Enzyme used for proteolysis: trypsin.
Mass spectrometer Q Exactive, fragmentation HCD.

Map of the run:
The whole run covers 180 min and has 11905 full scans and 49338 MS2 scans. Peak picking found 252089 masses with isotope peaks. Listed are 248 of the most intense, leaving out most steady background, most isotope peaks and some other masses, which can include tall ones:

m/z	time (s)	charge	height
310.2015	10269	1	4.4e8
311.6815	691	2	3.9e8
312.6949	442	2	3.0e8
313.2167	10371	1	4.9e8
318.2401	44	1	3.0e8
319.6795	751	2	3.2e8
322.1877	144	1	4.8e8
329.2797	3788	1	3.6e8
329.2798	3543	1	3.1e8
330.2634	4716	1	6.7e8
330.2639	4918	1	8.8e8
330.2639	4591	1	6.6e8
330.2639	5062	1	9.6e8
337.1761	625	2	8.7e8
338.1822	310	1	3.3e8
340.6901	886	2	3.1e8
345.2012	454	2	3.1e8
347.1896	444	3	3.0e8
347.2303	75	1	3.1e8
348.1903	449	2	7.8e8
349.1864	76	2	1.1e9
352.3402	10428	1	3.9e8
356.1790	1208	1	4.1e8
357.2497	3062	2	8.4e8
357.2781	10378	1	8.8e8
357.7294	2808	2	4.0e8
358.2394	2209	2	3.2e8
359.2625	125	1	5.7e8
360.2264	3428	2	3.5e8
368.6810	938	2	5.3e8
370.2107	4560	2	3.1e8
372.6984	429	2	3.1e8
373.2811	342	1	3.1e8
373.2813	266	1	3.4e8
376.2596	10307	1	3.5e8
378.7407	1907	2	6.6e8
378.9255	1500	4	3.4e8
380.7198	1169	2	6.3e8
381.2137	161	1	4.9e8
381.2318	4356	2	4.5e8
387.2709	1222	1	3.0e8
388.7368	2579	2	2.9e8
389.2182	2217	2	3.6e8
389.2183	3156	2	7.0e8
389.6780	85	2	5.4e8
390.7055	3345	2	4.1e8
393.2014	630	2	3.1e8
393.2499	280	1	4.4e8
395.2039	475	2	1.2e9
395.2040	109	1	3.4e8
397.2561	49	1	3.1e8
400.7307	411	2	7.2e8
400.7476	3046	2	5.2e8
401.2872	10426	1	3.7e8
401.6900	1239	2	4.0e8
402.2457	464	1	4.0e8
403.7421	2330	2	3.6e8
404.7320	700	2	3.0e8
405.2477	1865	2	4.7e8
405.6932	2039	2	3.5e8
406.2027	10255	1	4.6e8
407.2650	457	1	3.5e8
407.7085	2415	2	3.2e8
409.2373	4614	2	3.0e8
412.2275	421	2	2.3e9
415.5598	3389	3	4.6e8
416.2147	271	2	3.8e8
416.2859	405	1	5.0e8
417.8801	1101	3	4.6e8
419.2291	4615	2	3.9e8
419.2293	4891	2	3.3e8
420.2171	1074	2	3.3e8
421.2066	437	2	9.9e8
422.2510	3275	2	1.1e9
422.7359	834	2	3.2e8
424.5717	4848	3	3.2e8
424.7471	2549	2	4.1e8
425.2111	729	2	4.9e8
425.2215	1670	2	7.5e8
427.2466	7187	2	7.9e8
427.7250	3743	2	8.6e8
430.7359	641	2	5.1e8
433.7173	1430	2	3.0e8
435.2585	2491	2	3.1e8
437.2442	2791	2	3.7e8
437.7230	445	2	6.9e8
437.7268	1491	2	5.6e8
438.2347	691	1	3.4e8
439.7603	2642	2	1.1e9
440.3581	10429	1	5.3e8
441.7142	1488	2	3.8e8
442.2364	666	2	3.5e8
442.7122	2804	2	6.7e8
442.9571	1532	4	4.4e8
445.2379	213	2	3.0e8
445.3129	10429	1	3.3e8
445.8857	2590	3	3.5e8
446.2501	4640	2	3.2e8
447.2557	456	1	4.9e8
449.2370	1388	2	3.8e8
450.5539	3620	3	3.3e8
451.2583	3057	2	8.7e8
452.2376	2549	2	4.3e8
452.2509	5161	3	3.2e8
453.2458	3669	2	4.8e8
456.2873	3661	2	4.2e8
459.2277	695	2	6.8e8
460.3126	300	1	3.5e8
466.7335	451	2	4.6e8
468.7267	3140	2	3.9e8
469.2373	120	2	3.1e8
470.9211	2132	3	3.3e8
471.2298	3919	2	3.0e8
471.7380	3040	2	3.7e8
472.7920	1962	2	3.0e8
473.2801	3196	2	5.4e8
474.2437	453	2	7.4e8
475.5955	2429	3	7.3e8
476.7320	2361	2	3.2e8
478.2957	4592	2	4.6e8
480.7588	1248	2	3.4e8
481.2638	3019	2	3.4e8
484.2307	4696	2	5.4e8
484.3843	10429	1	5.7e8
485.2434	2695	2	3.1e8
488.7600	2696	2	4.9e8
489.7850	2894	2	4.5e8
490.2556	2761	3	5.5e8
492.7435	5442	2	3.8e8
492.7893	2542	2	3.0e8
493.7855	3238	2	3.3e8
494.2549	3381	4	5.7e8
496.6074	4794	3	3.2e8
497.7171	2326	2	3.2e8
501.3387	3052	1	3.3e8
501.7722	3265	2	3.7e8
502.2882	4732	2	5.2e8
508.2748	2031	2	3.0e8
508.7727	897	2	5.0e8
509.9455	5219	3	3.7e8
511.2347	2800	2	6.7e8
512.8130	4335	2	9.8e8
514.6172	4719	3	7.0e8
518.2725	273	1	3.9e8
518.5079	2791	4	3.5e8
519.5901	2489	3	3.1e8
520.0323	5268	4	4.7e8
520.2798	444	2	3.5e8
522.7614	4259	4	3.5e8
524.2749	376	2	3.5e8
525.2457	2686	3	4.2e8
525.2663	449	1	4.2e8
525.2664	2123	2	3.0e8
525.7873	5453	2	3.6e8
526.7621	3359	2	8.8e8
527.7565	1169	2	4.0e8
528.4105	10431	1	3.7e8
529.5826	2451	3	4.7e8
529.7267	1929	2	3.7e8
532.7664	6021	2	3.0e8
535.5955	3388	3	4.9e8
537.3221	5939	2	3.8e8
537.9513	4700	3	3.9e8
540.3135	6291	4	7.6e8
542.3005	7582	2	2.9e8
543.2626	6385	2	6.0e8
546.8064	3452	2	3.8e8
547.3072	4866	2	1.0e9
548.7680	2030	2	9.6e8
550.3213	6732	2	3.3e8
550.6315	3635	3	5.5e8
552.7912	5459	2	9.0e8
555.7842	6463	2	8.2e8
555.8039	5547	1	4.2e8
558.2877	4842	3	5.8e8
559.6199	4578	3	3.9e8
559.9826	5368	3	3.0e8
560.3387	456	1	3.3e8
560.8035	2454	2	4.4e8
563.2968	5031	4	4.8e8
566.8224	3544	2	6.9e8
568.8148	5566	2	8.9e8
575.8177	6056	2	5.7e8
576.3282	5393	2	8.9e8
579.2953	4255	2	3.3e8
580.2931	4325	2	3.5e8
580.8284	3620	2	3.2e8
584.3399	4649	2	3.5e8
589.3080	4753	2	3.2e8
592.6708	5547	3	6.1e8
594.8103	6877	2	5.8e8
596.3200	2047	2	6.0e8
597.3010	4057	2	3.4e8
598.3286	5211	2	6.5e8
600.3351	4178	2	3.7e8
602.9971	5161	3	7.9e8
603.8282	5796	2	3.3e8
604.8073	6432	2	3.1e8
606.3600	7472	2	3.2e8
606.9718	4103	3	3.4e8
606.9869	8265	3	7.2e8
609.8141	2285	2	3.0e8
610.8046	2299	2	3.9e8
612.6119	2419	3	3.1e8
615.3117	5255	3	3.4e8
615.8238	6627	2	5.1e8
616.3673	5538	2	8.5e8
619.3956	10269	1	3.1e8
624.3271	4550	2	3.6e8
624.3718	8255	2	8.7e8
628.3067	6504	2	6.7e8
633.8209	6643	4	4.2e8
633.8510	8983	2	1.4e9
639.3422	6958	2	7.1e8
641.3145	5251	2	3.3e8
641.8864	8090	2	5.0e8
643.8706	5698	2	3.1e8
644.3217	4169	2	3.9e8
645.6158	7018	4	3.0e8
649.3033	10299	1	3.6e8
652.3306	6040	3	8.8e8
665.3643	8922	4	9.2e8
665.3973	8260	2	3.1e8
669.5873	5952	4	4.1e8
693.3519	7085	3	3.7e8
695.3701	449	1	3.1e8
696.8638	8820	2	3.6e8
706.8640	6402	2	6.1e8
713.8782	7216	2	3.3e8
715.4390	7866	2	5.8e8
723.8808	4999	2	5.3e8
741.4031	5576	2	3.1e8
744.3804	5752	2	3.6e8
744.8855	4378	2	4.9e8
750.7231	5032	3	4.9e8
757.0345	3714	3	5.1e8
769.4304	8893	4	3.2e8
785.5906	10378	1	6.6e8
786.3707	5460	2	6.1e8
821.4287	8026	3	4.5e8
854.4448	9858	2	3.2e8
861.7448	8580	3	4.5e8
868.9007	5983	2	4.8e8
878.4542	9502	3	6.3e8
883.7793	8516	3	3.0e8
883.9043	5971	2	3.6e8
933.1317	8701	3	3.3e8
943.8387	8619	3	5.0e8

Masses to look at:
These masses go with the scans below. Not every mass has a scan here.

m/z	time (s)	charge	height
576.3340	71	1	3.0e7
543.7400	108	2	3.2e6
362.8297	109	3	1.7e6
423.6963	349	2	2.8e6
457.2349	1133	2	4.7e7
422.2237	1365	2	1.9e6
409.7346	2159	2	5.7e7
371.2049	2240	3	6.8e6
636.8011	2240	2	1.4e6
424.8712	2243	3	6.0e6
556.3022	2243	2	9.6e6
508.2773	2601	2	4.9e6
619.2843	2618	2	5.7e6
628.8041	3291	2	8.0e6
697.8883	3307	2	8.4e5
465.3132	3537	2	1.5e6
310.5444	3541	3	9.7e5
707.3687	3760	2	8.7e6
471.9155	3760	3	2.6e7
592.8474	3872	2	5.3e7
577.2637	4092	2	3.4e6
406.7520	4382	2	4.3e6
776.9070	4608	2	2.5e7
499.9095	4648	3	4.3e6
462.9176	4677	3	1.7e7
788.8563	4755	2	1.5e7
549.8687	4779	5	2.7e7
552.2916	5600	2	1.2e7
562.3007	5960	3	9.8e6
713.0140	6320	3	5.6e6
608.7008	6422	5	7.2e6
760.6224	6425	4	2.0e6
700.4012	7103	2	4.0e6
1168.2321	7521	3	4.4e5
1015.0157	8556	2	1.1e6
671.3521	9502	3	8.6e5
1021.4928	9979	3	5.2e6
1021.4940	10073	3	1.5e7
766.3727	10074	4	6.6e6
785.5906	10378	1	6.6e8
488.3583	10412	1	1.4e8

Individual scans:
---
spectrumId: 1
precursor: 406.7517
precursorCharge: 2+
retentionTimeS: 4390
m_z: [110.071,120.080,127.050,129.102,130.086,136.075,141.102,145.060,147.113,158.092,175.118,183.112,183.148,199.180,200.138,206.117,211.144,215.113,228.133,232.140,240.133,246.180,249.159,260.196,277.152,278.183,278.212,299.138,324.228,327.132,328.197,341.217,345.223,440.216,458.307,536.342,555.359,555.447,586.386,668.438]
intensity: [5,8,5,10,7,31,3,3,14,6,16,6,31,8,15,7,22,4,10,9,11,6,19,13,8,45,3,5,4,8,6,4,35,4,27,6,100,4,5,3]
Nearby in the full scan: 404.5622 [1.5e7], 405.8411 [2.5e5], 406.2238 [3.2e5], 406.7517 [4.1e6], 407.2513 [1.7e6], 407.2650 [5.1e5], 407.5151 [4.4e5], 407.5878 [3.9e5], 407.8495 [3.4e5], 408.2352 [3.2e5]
What each peak is: no assignments
Possible sequences: no reliable match

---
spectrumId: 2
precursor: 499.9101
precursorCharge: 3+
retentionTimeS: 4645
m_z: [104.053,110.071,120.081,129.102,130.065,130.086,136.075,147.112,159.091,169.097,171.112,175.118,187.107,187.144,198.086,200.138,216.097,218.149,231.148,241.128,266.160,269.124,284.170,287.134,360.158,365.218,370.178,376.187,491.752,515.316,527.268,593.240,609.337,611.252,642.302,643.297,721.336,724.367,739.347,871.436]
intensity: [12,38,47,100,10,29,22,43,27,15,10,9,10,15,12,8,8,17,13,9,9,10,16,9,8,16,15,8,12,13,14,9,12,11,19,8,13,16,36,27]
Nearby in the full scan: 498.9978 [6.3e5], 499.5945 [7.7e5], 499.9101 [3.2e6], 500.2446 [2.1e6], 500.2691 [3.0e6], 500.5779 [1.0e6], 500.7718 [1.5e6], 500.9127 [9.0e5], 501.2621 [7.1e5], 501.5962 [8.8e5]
What each peak is:
- y1, 147.112
- y2, 284.170
- y4, 527.268
- y5, 642.302
- y6, 739.347
- y6(2+), 370.178
- b2, 171.112
- y1-H2O, 129.102
- y1-NH3, 130.086
- y2-H2O, 266.160
- a3, 200.138
- GGT-H2O internal, 198.086
- GGT internal, 216.097
- GGTA internal, 287.134
- MDL internal, 360.158
- PN(+0.98)GWH internal, 593.240
- imm(M), 104.053
- imm(H), 110.071
- imm(W), 159.091
Possible sequences: {"IGGTAMDLPN(+0.98)GWHK": "probable"}

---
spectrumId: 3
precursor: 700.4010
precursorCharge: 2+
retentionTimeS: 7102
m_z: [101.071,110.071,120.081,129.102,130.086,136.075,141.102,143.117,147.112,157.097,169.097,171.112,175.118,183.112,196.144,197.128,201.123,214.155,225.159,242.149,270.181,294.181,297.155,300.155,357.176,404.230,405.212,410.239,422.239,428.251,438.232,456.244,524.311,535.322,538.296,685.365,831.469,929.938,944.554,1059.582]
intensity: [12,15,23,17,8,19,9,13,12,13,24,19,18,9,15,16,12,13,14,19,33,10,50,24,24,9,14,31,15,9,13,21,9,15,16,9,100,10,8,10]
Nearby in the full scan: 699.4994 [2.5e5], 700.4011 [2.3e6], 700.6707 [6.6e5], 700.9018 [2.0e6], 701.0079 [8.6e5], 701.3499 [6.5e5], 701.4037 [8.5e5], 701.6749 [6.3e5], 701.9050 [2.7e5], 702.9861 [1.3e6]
What each peak is:
- y1, 147.112
- y2, 294.181
- y3, 422.239
- y4, 535.322
- y7, 831.469
- y8, 944.554
- y9, 1059.582
- b2, 157.097
- b3, 270.181
- b5, 456.244
- y1-NH3, 130.086
- y3-H2O, 404.230
- y3-NH3, 405.212
- b5-H2O, 438.232
- a2, 129.102
- a5, 428.251
- PA-CO internal, 141.102
- GL-CO internal, 143.117
- PA internal, 169.097
- GL internal, 171.112
- QI-CO internal, 214.155
- QI internal, 242.149
- PAQ internal, 297.155
- LAD internal, 300.155
- GLAD internal, 357.176
- IPAQ internal, 410.239
- PAQIQ internal, 538.296
- PAQIQF internal, 685.365
- imm(Q), 101.071
- imm(F), 120.081
Possible sequences: {"VGLADIPAQIQFK": "secure"}

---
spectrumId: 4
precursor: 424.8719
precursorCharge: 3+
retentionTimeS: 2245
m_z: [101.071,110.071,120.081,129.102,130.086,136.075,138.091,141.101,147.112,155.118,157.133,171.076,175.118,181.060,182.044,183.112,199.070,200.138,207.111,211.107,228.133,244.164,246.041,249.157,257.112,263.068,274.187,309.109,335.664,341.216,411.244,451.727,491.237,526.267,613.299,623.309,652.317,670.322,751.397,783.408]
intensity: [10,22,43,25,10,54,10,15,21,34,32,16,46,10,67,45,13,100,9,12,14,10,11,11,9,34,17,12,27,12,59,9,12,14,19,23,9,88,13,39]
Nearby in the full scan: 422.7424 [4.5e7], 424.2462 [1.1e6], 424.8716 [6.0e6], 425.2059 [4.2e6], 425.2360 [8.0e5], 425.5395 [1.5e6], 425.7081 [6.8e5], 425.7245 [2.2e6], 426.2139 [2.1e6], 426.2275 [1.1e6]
What each peak is:
- y1, 175.118
- y2, 274.187
- y3, 411.244
- y4, 526.267
- y5, 613.299
- y6, 670.322
- y6(2+), 335.664
- y7, 783.408
- b2, 228.133
- y6-H2O, 652.317
- b2-NH3, 211.107
- a2, 200.138
- DM(+15.99) internal, 263.068
- imm(H), 110.071
Possible sequences: {"NLDM(+15.99)LGSDHVR": "secure"}

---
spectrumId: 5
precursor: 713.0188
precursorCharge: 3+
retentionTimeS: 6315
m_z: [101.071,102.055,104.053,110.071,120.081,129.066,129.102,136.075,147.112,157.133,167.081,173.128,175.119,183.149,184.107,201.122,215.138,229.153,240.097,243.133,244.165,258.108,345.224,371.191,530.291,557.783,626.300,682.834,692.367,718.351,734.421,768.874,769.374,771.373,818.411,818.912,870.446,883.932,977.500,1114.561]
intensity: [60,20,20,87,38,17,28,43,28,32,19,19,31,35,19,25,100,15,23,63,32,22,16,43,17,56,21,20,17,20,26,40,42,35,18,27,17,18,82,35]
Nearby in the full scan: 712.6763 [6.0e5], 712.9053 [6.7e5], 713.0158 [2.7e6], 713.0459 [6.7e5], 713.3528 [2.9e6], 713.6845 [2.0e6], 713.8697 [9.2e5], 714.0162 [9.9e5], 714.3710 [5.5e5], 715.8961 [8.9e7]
What each peak is:
- y1, 175.119
- y3, 345.224
- y6, 734.421
- y9, 977.500
- y10, 1114.561
- y10(2+), 557.783
- y12(2+), 682.834
- y13(2+), 718.351
- y14(2+), 768.874
- y15(2+), 818.411
- y16(2+), 883.932
- b2, 243.133
- b3, 371.191
- a2, 215.138
- GA internal, 129.066
- VT-CO internal, 173.128
- VT internal, 201.122
- EQ-H2O internal, 240.097
- EQ internal, 258.108
- imm(Q), 101.071
- imm(E), 102.055
- imm(M), 104.053
- imm(H), 110.071
- imm(F), 120.081
- imm(Y), 136.075
- y14(2+) iso1, 769.374
- y15(2+) iso1, 818.912
Possible sequences: {"IEQMVTASYHGADEFIGLR": "secure"}

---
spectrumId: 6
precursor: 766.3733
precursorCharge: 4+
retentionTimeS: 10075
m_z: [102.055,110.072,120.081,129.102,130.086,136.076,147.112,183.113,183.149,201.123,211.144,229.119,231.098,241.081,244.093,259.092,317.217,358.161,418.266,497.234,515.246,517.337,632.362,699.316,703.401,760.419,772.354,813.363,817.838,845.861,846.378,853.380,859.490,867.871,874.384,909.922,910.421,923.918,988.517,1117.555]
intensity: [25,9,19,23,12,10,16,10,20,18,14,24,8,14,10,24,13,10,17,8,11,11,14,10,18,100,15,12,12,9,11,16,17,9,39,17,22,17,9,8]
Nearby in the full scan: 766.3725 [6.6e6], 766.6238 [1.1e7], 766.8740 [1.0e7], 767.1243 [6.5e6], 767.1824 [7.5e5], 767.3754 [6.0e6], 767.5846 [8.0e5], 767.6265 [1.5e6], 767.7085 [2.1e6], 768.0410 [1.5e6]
What each peak is:
- y1, 147.112
- y3, 317.217
- y4, 418.266
- y5, 517.337
- y6, 632.362
- y7, 703.401
- y8, 760.419
- y9, 859.490
- y10, 988.517
- b2, 211.144
- b8, 813.363
- b14(2+), 772.354
- b16(2+), 874.384
- b17(2+), 923.918
- y1-H2O, 129.102
- y1-NH3, 130.086
- y4-NH3(2+), 201.123
- a2, 183.149
- DI internal, 229.119
- TE internal, 231.098
- EE-H2O internal, 241.081
- GAD internal, 244.093
- EE internal, 259.092
- VEE internal, 358.161
- imm(E), 102.055
- imm(H), 110.072
- imm(F), 120.081
Possible sequences: {"IPATEEGDIFGHEFM(+15.99)GVVEEVGADVTAVK": "secure"}

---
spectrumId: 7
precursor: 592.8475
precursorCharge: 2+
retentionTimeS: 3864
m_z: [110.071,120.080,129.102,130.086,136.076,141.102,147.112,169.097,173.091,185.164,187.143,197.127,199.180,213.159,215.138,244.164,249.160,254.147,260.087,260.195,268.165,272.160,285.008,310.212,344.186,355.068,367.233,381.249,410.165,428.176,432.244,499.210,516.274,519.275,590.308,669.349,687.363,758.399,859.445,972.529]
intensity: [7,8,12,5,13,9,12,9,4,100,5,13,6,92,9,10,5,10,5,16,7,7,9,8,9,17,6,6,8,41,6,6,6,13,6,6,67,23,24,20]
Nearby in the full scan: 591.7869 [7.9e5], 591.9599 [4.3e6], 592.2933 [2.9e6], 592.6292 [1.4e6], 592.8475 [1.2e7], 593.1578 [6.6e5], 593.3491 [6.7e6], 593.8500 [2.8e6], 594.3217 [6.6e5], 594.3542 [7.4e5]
What each peak is:
- y1, 147.112
- y2, 260.195
- y4, 432.244
- y5, 519.275
- y6, 590.308
- y7, 687.363
- y7(2+), 344.186
- y8, 758.399
- y9, 859.445
- y10, 972.529
- b2, 213.159
- y1-H2O, 129.102
- y1-NH3, 130.086
- y7-H2O, 669.349
- a2, 185.164
- AP-CO internal, 141.102
- AP internal, 169.097
- TA internal, 173.091
- LT-CO internal, 187.143
- LT-H2O internal, 197.127
- LT internal, 215.138
- SGD internal, 260.087
- PASGD internal, 428.176
Possible sequences: {"VLLTAPASGDIK": "secure"}

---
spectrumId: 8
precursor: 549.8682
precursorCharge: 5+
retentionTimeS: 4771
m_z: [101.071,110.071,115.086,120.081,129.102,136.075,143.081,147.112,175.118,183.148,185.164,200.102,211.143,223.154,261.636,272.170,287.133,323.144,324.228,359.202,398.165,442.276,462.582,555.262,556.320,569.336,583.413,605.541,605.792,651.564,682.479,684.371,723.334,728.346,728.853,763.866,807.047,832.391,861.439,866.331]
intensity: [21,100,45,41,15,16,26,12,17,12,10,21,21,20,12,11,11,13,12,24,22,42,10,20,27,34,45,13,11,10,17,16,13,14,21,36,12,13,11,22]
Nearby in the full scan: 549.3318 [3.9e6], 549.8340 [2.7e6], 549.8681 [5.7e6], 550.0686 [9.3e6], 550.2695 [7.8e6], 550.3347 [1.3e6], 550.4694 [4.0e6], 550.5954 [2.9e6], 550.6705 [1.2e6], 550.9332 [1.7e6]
What each peak is:
- y1, 175.118
- y2, 272.170
- y3, 359.202
- y5, 569.336
- y7, 861.439
- y12(2+), 728.346
- y13(2+), 763.866
- y14(2+), 832.391
- y14(3+), 555.262
- y18(3+), 723.334
- b2, 143.081
- b3, 200.102
- a2, 115.086
- PL-CO internal, 183.148
- PL internal, 211.143
- GQH internal, 323.144
- imm(Q), 101.071
- imm(H), 110.071
- imm(F), 120.081
- imm(Y), 136.075
- y12(2+) iso1, 728.853
Possible sequences: {"AAGQHIIDEFHAADRHDYEPLSPR": "probable"}

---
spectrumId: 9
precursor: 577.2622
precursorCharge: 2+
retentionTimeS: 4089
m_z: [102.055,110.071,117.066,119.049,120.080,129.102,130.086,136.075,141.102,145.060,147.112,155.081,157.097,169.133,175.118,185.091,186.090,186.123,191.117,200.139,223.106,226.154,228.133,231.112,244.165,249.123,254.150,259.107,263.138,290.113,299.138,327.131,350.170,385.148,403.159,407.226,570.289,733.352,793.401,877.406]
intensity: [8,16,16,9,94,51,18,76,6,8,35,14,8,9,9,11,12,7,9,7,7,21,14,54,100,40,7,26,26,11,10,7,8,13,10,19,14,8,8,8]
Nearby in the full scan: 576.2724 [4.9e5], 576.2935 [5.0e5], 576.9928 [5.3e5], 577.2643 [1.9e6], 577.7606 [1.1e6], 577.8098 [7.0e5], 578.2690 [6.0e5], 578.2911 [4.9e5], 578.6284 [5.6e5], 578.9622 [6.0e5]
What each peak is:
- y1, 147.112
- y2, 244.165
- y3, 407.226
- y4, 570.289
- y5, 733.352
- y7, 877.406
- y1-H2O, 129.102
- y1-NH3, 130.086
- y2-H2O, 226.154
- b2-H2O, 259.107
- b4-H2O, 403.159
- a1, 102.055
- a2, 249.123
- GS-CO internal, 117.066
- GS internal, 145.060
- YY-CO internal, 299.138
- YY internal, 327.131
- imm(F), 120.080
- imm(Y), 136.075
Possible sequences: {"EFGSYYYPK": "secure"}

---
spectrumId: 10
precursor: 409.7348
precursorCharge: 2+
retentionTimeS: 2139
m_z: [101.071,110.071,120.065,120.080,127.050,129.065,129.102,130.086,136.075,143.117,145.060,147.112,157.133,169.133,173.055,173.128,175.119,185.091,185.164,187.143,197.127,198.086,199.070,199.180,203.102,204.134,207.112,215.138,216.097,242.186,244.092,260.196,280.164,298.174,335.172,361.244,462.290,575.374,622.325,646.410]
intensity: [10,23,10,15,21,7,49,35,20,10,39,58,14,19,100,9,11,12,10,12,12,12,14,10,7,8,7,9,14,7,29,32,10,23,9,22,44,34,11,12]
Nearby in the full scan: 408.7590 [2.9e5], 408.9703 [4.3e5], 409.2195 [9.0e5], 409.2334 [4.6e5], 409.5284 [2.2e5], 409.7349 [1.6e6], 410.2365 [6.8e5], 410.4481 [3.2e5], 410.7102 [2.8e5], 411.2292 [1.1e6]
What each peak is:
- y1, 147.112
- y2, 260.196
- y3, 361.244
- y4, 462.290
- y5, 575.374
- y6, 646.410
- b2, 173.055
- b3, 244.092
- y1-H2O, 129.102
- y1-NH3, 130.086
- y2-H2O, 242.186
- a2, 145.060
- a3, 216.097
- GA-CO internal, 101.071
- GA internal, 129.065
- TT-H2O internal, 185.091
- LT-CO internal, 187.143
- LT-H2O internal, 197.127
- TT internal, 203.102
- LT internal, 215.138
Possible sequences: {"DGALTTLK": "secure"}

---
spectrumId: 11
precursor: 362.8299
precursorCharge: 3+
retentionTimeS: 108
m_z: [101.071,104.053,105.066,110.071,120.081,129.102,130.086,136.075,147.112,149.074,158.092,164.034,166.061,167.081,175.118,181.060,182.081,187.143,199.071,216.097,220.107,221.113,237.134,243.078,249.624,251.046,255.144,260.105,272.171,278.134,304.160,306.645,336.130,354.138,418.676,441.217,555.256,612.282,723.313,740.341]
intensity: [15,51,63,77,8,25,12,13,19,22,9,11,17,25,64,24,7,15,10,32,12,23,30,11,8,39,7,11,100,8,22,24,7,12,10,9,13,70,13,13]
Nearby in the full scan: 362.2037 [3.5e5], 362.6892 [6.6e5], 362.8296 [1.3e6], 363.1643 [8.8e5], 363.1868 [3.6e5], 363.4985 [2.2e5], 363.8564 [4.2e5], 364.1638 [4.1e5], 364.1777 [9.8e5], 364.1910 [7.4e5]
What each peak is:
- y1, 175.118
- y2, 304.160
- y3, 441.217
- y3(2+), 221.113
- y4(2+), 249.624
- y5, 555.256
- y5(2+), 278.134
- y6, 612.282
- y6(2+), 306.645
- y7, 740.341
- b2, 216.097
- y1-NH3, 158.092
- y7-NH3, 723.313
- b2-NH3, 199.071
- QM internal, 260.105
- imm(Q), 101.071
- imm(M), 104.053
- imm(H), 110.071
Possible sequences: {"SQMQGGGHER": "secure"}

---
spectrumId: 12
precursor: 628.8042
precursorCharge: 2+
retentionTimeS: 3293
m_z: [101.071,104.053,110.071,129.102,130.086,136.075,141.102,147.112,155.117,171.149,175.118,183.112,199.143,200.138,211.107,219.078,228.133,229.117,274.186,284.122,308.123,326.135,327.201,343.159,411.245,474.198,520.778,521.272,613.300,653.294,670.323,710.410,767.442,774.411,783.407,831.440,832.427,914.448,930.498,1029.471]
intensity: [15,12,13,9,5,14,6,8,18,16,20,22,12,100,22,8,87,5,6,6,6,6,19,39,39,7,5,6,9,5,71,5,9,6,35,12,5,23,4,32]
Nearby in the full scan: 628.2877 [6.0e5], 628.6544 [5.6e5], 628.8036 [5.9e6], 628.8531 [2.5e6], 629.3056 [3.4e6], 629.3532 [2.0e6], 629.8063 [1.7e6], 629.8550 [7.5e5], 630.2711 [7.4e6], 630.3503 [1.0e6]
Compared with scan 4, this peptide measures about 16.00 Da lighter. The peaks in common include that scan's b2, y1, y2, y3, y5, y6 and y7.
What each peak is:
- y1, 175.118
- y2, 274.186
- y3, 411.245
- y5, 613.300
- y6, 670.323
- y7, 783.407
- y8, 914.448
- y9, 1029.471
- b2, 228.133
- b3, 343.159
- b4, 474.198
- y6-NH3, 653.294
- b2-NH3, 211.107
- b3-NH3, 326.135
- a2, 200.138
- LD internal, 229.117
- imm(M), 104.053
- imm(H), 110.071
Possible sequences: {"NLDMLGSDHVR": "secure"}

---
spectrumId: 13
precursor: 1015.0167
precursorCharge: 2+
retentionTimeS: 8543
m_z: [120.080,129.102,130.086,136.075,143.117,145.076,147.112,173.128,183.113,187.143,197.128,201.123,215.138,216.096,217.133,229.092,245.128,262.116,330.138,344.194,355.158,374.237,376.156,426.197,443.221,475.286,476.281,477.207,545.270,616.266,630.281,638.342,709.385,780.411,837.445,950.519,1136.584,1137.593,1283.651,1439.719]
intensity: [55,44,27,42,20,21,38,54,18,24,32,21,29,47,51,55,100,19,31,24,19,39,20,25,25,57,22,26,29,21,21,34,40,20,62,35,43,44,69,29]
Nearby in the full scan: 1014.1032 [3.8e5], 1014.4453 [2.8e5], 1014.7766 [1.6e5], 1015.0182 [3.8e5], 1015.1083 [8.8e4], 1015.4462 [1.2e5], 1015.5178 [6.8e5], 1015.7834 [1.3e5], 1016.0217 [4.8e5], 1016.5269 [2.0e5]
What each peak is:
- y1, 147.112
- y4, 374.237
- y5, 475.286
- y6, 638.342
- y7, 709.385
- y8, 780.411
- y9, 837.445
- y10, 950.519
- y12, 1136.584
- y13, 1283.651
- y15, 1439.719
- b2, 215.138
- b4, 443.221
- y1-H2O, 129.102
- y1-NH3, 130.086
- b2-H2O, 197.128
- b4-NH3, 426.197
- b6-NH3, 630.281
- a2, 187.143
- TN internal, 216.096
- NN internal, 229.092
- NF internal, 262.116
- TNN internal, 330.138
- NNF internal, 376.156
- TNNF internal, 477.207
- imm(F), 120.080
- imm(Y), 136.075
- y12 iso1, 1137.593
Possible sequences: {"ITNNFGVFGEIGAAYTGGLK": "secure"}

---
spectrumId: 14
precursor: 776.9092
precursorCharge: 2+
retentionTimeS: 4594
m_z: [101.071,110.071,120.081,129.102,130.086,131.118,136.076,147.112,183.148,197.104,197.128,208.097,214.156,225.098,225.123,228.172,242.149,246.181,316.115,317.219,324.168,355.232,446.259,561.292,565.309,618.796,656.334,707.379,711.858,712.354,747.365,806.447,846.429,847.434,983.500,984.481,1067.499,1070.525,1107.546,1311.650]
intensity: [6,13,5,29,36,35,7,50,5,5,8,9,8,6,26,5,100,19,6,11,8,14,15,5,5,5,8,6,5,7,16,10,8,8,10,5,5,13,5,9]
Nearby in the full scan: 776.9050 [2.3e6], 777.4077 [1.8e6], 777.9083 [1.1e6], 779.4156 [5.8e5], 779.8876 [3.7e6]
What each peak is:
- y1, 147.112
- y2, 246.181
- y3, 317.219
- y4, 446.259
- y5, 561.292
- y6, 747.365
- y7, 846.429
- y8, 983.500
- y9, 1070.525
- y11, 1311.650
- y11(2+), 656.334
- b2, 242.149
- b3, 355.232
- b6, 707.379
- b7, 806.447
- b9, 1107.546
- b10(2+), 618.796
- y1-H2O, 129.102
- y1-NH3, 130.086
- y2-H2O, 228.172
- y12-NH3(2+), 711.858
- b2-NH3, 225.123
- a2, 214.156
- SH-CO internal, 197.104
- SH internal, 225.098
- DEA internal, 316.115
- SHV internal, 324.168
- imm(Q), 101.071
- imm(H), 110.071
- y12-NH3(2+) iso1, 712.354
- y7 iso1, 847.434
Possible sequences: {"LQLQSHVWDEAVK": "secure"}

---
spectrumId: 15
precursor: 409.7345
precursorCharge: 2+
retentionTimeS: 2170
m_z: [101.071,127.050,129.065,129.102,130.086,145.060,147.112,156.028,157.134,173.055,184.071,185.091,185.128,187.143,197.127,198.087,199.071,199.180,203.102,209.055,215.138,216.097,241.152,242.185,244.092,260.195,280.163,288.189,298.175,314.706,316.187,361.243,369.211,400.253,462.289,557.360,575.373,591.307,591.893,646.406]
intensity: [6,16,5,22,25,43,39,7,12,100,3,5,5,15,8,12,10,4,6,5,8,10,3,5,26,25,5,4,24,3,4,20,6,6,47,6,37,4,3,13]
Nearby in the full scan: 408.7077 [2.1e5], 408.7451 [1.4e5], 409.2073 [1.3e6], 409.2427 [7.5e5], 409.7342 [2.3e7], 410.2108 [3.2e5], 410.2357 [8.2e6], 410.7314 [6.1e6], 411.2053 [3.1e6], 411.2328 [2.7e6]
Same precursor as scan 10. Recurring here: that scan's b2, b3, y1, y2, y3, y4, y5 and y6.
What each peak is:
- y1, 147.112
- y2, 260.195
- y3, 361.243
- y4, 462.289
- y5, 575.373
- y5(2+), 288.189
- y6, 646.406
- b2, 173.055
- b3, 244.092
- y1-H2O, 129.102
- y1-NH3, 130.086
- y2-H2O, 242.185
- y5-H2O, 557.360
- y6-H2O(2+), 314.706
- a2, 145.060
- a3, 216.097
- GA-CO internal, 101.071
- GA internal, 129.065
- AL-CO internal, 157.134
- TT-H2O internal, 185.091
- AL internal, 185.128
- LT-CO internal, 187.143
- LT-H2O internal, 197.127
- TT internal, 203.102
- LT internal, 215.138
- LTT-H2O internal, 298.175
- LTT internal, 316.187
Possible sequences: {"DGALTTLK": "secure"}

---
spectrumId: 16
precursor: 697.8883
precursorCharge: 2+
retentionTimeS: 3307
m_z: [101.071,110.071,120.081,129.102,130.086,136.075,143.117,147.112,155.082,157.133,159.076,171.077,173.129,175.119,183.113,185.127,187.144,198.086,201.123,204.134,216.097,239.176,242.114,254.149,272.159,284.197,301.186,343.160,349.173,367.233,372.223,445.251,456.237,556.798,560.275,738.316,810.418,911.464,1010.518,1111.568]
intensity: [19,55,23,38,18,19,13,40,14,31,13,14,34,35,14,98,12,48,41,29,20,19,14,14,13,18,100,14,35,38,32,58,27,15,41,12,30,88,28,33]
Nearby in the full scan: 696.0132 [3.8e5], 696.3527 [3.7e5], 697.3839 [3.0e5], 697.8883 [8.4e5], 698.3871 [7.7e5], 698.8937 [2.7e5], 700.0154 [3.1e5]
What each peak is:
- y1, 175.119
- y4, 445.251
- y5, 560.275
- y6(2+), 349.173
- y7, 810.418
- y8, 911.464
- y8(2+), 456.237
- y9, 1010.518
- y10, 1111.568
- b2, 185.127
- b3, 284.197
- b4-H2O, 367.233
- a2, 157.133
- VT-CO internal, 173.129
- VT-H2O internal, 183.113
- VT internal, 201.123
- AVT-H2O internal, 254.149
- AVT internal, 272.159
- imm(Q), 101.071
- imm(H), 110.071
Possible sequences: {"IAVTVTIHDAQAR": "favoured", "VAITVTIHDAQAR": "outside chance"}

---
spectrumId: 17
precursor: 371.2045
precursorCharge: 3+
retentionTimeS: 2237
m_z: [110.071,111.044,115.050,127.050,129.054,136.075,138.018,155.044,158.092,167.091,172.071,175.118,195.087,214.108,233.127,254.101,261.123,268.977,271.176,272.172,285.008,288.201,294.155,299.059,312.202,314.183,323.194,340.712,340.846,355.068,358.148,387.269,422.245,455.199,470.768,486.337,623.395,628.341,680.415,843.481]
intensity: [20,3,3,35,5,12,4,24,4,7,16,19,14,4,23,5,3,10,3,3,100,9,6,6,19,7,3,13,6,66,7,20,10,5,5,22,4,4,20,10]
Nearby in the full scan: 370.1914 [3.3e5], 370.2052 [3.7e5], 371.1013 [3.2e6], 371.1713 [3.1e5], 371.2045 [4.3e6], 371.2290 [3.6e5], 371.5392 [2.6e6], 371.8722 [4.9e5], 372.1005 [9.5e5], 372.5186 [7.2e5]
What each peak is:
- y1, 175.118
- y2, 288.201
- y3, 387.269
- y4, 486.337
- y5, 623.395
- y5(2+), 312.202
- y6, 680.415
- y6(2+), 340.712
- y7, 843.481
- y7(2+), 422.245
- y8(2+), 470.768
- y8(3+), 314.183
- b2, 172.071
- y1-NH3, 158.092
- y2-NH3, 271.176
- b2-NH3, 155.044
- GH-CO internal, 167.091
- GH internal, 195.087
- PY-CO internal, 233.127
- PY internal, 261.123
- GHV internal, 294.155
- YGH internal, 358.148
- PYGH internal, 455.199
- imm(H), 110.071
- imm(Y), 136.075
Possible sequences: {"GNPYGHVVLR": "secure"}

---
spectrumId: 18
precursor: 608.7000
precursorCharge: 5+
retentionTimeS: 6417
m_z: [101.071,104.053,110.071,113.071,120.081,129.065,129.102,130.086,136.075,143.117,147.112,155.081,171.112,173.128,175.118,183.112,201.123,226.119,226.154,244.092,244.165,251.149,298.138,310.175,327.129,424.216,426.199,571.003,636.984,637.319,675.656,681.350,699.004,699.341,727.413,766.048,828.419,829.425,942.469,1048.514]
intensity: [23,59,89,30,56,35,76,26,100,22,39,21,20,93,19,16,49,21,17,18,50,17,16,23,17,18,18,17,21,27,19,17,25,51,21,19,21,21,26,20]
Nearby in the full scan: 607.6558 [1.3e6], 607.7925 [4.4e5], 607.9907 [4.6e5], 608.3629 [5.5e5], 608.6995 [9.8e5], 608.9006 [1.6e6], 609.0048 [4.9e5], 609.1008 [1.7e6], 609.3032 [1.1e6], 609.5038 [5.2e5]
What each peak is:
- y1, 147.112
- y2, 310.175
- y3, 424.216
- y6, 681.350
- y7, 828.419
- y8, 942.469
- y15(2+), 829.425
- y18(3+), 636.984
- y20(3+), 699.004
- b2, 129.065
- b3, 244.092
- y1-H2O, 129.102
- y1-NH3, 130.086
- b4-H2O, 327.129
- b5-H2O, 426.199
- a2, 101.071
- LG-CO internal, 143.117
- LG internal, 171.112
- TV-CO internal, 173.128
- TV-H2O internal, 183.112
- TV internal, 201.123
- HL internal, 251.149
- imm(M), 104.053
- imm(H), 110.071
- imm(F), 120.081
- imm(Y), 136.075
- y18(3+) iso1, 637.319
- y20(3+) iso1, 699.341
Possible sequences: {"AGDTVLGMSLADGGHLTHGAHVNFSGINYK": "probable"}

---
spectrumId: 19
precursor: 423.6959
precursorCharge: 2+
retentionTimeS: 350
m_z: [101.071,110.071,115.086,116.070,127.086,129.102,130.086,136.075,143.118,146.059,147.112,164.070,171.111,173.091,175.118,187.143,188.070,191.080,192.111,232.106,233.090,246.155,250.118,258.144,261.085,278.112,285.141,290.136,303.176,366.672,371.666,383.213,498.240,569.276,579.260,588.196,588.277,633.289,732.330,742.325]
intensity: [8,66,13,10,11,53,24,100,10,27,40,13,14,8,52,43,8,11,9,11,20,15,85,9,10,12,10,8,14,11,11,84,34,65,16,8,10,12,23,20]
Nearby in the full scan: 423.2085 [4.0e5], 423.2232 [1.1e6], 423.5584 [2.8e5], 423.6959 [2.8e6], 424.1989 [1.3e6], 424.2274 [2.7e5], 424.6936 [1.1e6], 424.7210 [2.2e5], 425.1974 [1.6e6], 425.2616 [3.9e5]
What each peak is:
- y1, 175.118
- y2, 246.155
- y3, 383.213
- y4, 498.240
- y5, 569.276
- y5(2+), 285.141
- y6(2+), 366.672
- b2, 278.112
- b2-NH3, 261.085
- a2, 250.118
- imm(H), 110.071
- imm(Y), 136.075
Possible sequences: {"NYADHAR": "secure"}

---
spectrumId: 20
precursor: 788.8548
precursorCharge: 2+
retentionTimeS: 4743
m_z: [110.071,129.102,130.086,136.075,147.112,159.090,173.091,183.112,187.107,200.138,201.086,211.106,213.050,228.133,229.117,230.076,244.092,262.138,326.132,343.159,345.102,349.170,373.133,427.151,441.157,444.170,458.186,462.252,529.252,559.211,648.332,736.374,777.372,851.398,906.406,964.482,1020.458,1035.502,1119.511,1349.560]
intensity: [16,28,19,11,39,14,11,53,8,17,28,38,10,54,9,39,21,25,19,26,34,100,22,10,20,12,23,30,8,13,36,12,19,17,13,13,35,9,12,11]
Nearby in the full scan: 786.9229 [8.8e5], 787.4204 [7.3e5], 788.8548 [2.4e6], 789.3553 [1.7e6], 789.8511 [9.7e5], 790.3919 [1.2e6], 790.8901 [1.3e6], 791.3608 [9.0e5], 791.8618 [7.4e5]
What each peak is:
- y1, 147.112
- y2, 262.138
- y3, 349.170
- y4, 462.252
- y5, 648.332
- y6, 777.372
- y7, 906.406
- y8, 1020.458
- b2, 228.133
- b3, 343.159
- b4, 458.186
- y1-H2O, 129.102
- y1-NH3, 130.086
- b2-NH3, 211.106
- b3-NH3, 326.132
- b4-NH3, 441.157
- a2, 200.138
- ND internal, 230.076
- NE internal, 244.092
- NDD internal, 345.102
- NEE internal, 373.133
- NDDV internal, 444.170
- NEEW internal, 559.211
- imm(W), 159.090
Possible sequences: {"LNDDVNEEWISDK": "secure"}

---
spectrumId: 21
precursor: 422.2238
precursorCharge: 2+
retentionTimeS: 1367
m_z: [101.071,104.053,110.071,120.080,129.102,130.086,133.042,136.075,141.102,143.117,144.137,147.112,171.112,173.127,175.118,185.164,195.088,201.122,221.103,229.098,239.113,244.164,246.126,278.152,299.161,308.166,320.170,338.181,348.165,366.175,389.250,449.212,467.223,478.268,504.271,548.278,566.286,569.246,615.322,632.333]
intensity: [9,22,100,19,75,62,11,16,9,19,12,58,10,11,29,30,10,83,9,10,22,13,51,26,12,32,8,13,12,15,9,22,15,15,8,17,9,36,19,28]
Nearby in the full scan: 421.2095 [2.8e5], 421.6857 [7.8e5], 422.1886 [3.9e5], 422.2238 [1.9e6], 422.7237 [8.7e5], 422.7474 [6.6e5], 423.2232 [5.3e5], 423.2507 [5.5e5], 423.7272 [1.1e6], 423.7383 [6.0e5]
What each peak is:
- y1, 147.112
- y2, 278.152
- y4, 478.268
- y5, 615.322
- y5(2+), 308.166
- b3, 366.175
- b4, 467.223
- b5, 566.286
- y1-H2O, 129.102
- y1-NH3, 130.086
- y5-H2O(2+), 299.161
- b3-H2O, 348.165
- b4-H2O, 449.212
- b5-H2O, 548.278
- a2, 201.122
- a3, 338.181
- HT-H2O internal, 221.103
- HT internal, 239.113
- imm(M), 104.053
- imm(H), 110.071
Possible sequences: {"DLHTVMK": "secure"}

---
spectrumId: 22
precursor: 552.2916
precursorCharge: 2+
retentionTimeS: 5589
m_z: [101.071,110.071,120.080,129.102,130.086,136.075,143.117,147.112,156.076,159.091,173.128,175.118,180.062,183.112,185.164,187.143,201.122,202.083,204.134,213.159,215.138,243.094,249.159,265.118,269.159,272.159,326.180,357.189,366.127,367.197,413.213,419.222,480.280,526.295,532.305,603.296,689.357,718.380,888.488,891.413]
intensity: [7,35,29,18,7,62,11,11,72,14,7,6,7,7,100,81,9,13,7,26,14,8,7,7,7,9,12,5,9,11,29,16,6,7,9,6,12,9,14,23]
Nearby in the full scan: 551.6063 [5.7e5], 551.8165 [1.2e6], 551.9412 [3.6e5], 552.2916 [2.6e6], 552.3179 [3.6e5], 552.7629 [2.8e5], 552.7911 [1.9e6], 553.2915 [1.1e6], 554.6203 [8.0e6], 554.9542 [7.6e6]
What each peak is:
- y1, 156.076
- y2, 269.159
- y3, 326.180
- y4, 413.213
- y5, 526.295
- y6, 689.357
- y8, 891.413
- b2, 213.159
- a2, 185.164
- LS-CO internal, 173.128
- LS-H2O internal, 183.112
- LS internal, 201.122
- SDY internal, 366.127
- imm(H), 110.071
- imm(Y), 136.075
Possible sequences: {"VLSDYISGLH": "secure"}

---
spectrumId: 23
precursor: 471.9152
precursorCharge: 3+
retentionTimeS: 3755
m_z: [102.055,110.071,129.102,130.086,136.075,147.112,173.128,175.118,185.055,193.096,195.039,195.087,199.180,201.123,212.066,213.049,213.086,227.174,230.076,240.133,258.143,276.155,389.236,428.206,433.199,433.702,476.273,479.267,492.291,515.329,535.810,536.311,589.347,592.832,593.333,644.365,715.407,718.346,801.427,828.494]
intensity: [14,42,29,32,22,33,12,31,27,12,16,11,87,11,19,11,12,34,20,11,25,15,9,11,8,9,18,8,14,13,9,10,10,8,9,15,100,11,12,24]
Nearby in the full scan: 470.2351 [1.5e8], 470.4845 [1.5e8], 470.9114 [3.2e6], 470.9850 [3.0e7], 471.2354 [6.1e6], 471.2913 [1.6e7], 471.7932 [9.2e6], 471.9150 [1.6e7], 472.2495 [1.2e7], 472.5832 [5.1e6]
What each peak is:
- y1, 147.112
- y2, 276.155
- y3, 389.236
- y4, 476.273
- y5, 589.347
- y7, 801.427
- y8(2+), 479.267
- y9(2+), 535.810
- y10(2+), 592.832
- b2, 230.076
- y1-H2O, 129.102
- y1-NH3, 130.086
- y2-H2O, 258.143
- b2-H2O, 212.066
- b2-NH3, 213.049
- imm(E), 102.055
- y9(2+) iso1, 536.311
- y10(2+) iso1, 593.333
Possible sequences: {"DNNLRPDISLEK": "secure"}

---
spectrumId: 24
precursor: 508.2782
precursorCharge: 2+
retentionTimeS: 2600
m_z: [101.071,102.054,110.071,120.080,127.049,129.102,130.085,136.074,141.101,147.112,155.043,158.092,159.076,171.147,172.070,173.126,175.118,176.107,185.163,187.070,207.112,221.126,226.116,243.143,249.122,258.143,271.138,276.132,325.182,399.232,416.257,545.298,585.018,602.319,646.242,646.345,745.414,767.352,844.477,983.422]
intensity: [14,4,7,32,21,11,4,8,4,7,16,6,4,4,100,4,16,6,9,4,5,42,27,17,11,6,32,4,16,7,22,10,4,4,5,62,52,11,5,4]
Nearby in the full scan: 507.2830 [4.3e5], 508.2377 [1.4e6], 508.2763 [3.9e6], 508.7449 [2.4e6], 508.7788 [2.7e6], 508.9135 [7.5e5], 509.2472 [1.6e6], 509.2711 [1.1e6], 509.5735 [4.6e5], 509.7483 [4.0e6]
What each peak is:
- y1, 175.118
- y4, 416.257
- y5, 545.298
- y6, 646.345
- y7, 745.414
- y8, 844.477
- b2, 172.070
- b3, 271.138
- y1-NH3, 158.092
- y4-NH3, 399.232
- b2-NH3, 155.043
- a3, 243.143
- imm(E), 102.054
Possible sequences: {"GNVVTEAGLR": "secure"}

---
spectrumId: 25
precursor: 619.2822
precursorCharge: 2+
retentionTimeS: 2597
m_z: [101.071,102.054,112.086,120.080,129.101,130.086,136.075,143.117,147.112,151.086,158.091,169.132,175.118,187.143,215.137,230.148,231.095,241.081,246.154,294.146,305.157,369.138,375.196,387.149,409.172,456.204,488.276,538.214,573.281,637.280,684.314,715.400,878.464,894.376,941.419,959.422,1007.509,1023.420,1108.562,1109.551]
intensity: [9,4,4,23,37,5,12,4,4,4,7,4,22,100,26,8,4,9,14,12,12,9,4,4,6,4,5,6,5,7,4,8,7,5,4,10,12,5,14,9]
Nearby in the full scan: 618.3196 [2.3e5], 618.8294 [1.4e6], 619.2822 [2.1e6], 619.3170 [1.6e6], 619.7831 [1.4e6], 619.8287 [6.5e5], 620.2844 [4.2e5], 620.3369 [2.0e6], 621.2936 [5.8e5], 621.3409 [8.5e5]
What each peak is:
- y1, 147.112
- y2, 294.146
- y3, 409.172
- y4, 538.214
- y5, 637.280
- y7, 894.376
- y8, 1023.420
- b2, 215.137
- y1-H2O, 129.101
- y1-NH3, 130.086
- y2-CH4SO, 230.148
- y5-CH4SO, 573.281
- y8-CH4SO, 959.422
- a2, 187.143
- EEQ-H2O internal, 369.138
- EEQ internal, 387.149
- imm(Q), 101.071
- imm(E), 102.054
Possible sequences: {"TLEEQVEDM(+15.99)K": "secure"}

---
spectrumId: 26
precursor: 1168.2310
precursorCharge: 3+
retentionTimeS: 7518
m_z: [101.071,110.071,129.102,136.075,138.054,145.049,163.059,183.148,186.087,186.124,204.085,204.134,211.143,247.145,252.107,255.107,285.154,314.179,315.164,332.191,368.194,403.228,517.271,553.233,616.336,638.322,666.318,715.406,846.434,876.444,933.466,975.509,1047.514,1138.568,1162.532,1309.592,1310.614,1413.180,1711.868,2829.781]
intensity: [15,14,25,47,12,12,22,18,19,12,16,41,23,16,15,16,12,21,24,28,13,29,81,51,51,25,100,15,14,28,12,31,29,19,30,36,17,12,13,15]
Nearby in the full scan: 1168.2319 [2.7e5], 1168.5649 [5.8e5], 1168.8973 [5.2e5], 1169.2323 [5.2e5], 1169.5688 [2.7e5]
What each peak is:
- y2, 204.134
- y3, 332.191
- y4, 403.228
- y5, 517.271
- y6, 616.336
- y7, 715.406
- y8, 846.434
- y9, 933.466
- y11, 1047.514
- y12, 1162.532
- y13, 1309.592
- b5, 553.233
- b6, 666.318
- b8, 876.444
- b9, 975.509
- b10, 1138.568
- y1-H2O, 129.102
- y2-H2O, 186.124
- y3-H2O, 314.179
- y3-NH3, 315.164
- a6, 638.322
- IP-CO internal, 183.148
- AN internal, 186.087
- IP internal, 211.143
- HN internal, 252.107
- VNA internal, 285.154
- imm(Q), 101.071
- imm(H), 110.071
- imm(Y), 136.075
Possible sequences: {"ATEHNIPIVYANSVGGQDDLVFDGGSMVVNAQGK": "probable"}

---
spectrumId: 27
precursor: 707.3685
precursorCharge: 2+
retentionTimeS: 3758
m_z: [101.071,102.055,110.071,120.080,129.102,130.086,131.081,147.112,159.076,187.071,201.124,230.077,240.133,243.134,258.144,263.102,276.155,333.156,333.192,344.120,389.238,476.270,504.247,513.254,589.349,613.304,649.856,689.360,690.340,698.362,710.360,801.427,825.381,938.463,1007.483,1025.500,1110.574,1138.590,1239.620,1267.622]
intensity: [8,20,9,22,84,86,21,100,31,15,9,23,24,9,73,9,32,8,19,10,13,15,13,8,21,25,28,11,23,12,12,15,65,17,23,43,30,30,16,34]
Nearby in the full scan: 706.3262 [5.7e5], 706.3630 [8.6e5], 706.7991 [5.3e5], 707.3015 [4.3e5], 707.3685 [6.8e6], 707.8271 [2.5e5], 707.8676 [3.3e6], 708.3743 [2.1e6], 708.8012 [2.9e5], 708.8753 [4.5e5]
Same neutral mass as scan 23, in a different charge state and at about the same time. Shared peaks include that scan's b2, y1, y2, y3, y4, y5 and y7.
What each peak is:
- y1, 147.112
- y2, 276.155
- y3, 389.238
- y4, 476.270
- y5, 589.349
- y7, 801.427
- y11(2+), 649.856
- b2, 230.077
- b3, 344.120
- b5, 613.304
- b6, 710.360
- b7, 825.381
- b8, 938.463
- b9, 1025.500
- b9(2+), 513.254
- b10, 1138.590
- b11, 1267.622
- y1-H2O, 129.102
- y1-NH3, 130.086
- y2-H2O, 258.144
- b9-H2O, 1007.483
- b9-H2O(2+), 504.247
- prec-H2O(2+), 698.362
- IS internal, 201.124
- LE internal, 243.134
- imm(E), 102.055
Possible sequences: {"DNNLRPDISLEK": "secure"}

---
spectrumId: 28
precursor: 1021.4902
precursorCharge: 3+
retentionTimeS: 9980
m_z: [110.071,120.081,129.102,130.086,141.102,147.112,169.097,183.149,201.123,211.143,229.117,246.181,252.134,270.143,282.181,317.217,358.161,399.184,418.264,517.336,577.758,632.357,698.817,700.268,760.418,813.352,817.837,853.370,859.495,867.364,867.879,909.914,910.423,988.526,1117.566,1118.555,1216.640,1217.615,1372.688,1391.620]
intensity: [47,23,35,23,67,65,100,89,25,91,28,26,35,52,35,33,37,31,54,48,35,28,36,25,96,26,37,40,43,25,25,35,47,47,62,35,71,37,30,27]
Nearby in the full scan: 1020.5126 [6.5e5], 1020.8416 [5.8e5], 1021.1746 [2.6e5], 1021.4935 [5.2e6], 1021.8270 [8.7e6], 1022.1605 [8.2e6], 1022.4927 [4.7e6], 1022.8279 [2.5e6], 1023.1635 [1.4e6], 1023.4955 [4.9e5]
The same neutral mass as scan 6, in a different charge state, but 2 min earlier. The peaks in common include scan 6's y1, y3, y4, y5, y6, y8, y9 and y10.
What each peak is:
- y1, 147.112
- y2, 246.181
- y3, 317.217
- y4, 418.264
- y5, 517.336
- y6, 632.357
- y8, 760.418
- y9, 859.495
- y10, 988.526
- y11, 1117.566
- y12, 1216.640
- b2, 211.143
- b3, 282.181
- b8, 813.352
- b13(2+), 698.817
- y1-H2O, 129.102
- y1-NH3, 130.086
- y4-NH3(2+), 201.123
- a2, 183.149
- PA-CO internal, 141.102
- PA internal, 169.097
- DI internal, 229.117
- PAT-H2O internal, 252.134
- PAT internal, 270.143
- VEE internal, 358.161
- PATE internal, 399.184
- imm(H), 110.071
- imm(F), 120.081
Possible sequences: {"IPATEEGDIFGHEFM(+15.99)GVVEEVGADVTAVK": "secure"}

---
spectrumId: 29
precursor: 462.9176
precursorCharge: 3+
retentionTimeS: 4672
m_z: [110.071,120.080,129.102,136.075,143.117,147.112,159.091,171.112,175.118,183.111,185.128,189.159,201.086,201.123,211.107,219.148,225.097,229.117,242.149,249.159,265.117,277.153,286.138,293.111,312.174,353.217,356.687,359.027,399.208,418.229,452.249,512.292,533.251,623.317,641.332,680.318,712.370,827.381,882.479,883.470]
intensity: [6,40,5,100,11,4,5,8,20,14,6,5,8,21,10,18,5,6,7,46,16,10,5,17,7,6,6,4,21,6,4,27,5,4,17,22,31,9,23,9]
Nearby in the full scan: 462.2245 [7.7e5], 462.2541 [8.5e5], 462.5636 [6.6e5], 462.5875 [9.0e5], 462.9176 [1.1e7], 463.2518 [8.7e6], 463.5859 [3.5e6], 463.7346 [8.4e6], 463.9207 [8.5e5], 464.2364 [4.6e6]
What each peak is:
- y1, 175.118
- y2, 312.174
- y3, 399.208
- y4, 512.292
- y5, 641.332
- y6, 712.370
- y6(2+), 356.687
- y8, 882.479
- b2, 277.153
- y5-H2O, 623.317
- a2, 249.159
- GL-CO internal, 143.117
- GL internal, 171.112
- IS-H2O internal, 183.111
- LA internal, 185.128
- AE internal, 201.086
- IS internal, 201.123
- EV-H2O internal, 211.107
- SH internal, 225.097
- EV internal, 229.117
- GLA internal, 242.149
- YE-CO internal, 265.117
- EVG internal, 286.138
- YE internal, 293.111
- imm(H), 110.071
- imm(Y), 136.075
Possible sequences: {"LYEVGLAEISHR": "secure"}

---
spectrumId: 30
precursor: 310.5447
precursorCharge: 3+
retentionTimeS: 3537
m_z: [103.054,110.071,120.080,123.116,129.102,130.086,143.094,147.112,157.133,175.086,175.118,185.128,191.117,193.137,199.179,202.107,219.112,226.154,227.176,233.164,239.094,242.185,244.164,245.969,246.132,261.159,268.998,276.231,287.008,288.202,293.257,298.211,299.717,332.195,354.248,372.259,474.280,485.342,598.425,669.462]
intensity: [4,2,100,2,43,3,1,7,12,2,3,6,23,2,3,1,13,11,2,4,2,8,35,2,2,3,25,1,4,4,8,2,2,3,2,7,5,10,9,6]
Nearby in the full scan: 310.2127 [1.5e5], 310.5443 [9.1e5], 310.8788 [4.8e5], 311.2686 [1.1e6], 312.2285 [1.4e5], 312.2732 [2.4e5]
What each peak is:
- y1, 147.112
- y2, 244.164
- y3, 372.259
- y4, 485.342
- y5, 598.425
- y5(2+), 299.717
- y6, 669.462
- b2, 261.159
- b3, 332.195
- y1-H2O, 129.102
- y1-NH3, 130.086
- y2-H2O, 226.154
- y3-H2O, 354.248
- a2, 233.164
- AI-CO internal, 157.133
- AI internal, 185.128
- FA-CO internal, 191.117
- IL-CO internal, 199.179
- FA internal, 219.112
- IL internal, 227.176
- LK internal, 242.185
- AIL internal, 298.211
- imm(F), 120.080
Possible sequences: {"IFAILKPK": "secure"}

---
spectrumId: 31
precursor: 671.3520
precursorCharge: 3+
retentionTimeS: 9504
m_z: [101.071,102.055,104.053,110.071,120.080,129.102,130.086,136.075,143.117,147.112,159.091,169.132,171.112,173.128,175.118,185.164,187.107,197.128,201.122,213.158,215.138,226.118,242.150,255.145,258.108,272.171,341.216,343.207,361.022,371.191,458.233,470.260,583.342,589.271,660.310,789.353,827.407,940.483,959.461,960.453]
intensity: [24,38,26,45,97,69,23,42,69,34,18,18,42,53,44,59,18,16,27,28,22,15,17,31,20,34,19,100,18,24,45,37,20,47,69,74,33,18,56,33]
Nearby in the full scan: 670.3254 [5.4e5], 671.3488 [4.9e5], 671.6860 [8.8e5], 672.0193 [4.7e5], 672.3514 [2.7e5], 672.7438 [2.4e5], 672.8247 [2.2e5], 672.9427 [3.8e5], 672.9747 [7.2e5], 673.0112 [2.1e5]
What each peak is:
- y1, 175.118
- y2, 272.171
- y3, 343.207
- y4, 458.233
- y5, 589.271
- y6, 660.310
- y7, 789.353
- y9, 959.461
- b2, 213.158
- b3, 341.216
- b4, 470.260
- b5, 583.342
- b7, 827.407
- y2-NH3, 255.145
- a2, 185.164
- IG-CO internal, 143.117
- IG internal, 171.112
- IQ internal, 242.150
- QE internal, 258.108
- IQE internal, 371.191
- imm(Q), 101.071
- imm(E), 102.055
- imm(M), 104.053
Possible sequences: {"VIQEIEDIIGIEAMDAPR": "secure"}

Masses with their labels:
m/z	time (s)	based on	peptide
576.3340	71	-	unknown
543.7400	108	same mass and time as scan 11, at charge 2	SQMQGGGHER
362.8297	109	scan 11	SQMQGGGHER
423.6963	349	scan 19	NYADHAR
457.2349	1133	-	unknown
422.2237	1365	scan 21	DLHTVMK
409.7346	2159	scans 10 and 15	DGALTTLK
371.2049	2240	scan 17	GNPYGHVVLR
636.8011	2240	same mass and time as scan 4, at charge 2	NLDM(+15.99)LGSDHVR
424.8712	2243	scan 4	NLDM(+15.99)LGSDHVR
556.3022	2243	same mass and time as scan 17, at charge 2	GNPYGHVVLR
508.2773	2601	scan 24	GNVVTEAGLR
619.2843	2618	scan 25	TLEEQVEDM(+15.99)K
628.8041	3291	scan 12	NLDMLGSDHVR
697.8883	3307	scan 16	IAVTVTIHDAQAR (uncertain)
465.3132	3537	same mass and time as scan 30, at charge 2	IFAILKPK
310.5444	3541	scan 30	IFAILKPK
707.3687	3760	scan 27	DNNLRPDISLEK
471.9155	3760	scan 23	DNNLRPDISLEK
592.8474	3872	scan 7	VLLTAPASGDIK
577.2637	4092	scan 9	EFGSYYYPK
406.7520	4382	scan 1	unknown
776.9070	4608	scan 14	LQLQSHVWDEAVK
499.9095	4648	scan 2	IGGTAMDLPN(+0.98)GWHK
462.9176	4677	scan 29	LYEVGLAEISHR
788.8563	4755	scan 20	LNDDVNEEWISDK
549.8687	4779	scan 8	AAGQHIIDEFHAADRHDYEPLSPR
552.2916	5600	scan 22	VLSDYISGLH
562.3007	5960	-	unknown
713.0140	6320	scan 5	IEQMVTASYHGADEFIGLR
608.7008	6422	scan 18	AGDTVLGMSLADGGHLTHGAHVNFSGINYK
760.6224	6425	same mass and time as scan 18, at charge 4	AGDTVLGMSLADGGHLTHGAHVNFSGINYK
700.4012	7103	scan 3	VGLADIPAQIQFK
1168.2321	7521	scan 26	ATEHNIPIVYANSVGGQDDLVFDGGSMVVNAQGK
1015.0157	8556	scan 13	ITNNFGVFGEIGAAYTGGLK
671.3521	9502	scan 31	VIQEIEDIIGIEAMDAPR
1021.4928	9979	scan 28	IPATEEGDIFGHEFM(+15.99)GVVEEVGADVTAVK
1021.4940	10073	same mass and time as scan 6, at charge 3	IPATEEGDIFGHEFM(+15.99)GVVEEVGADVTAVK
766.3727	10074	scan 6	IPATEEGDIFGHEFM(+15.99)GVVEEVGADVTAVK
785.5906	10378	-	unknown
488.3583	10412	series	probably an ethoxylated polymer, in a series with steps of C2H4O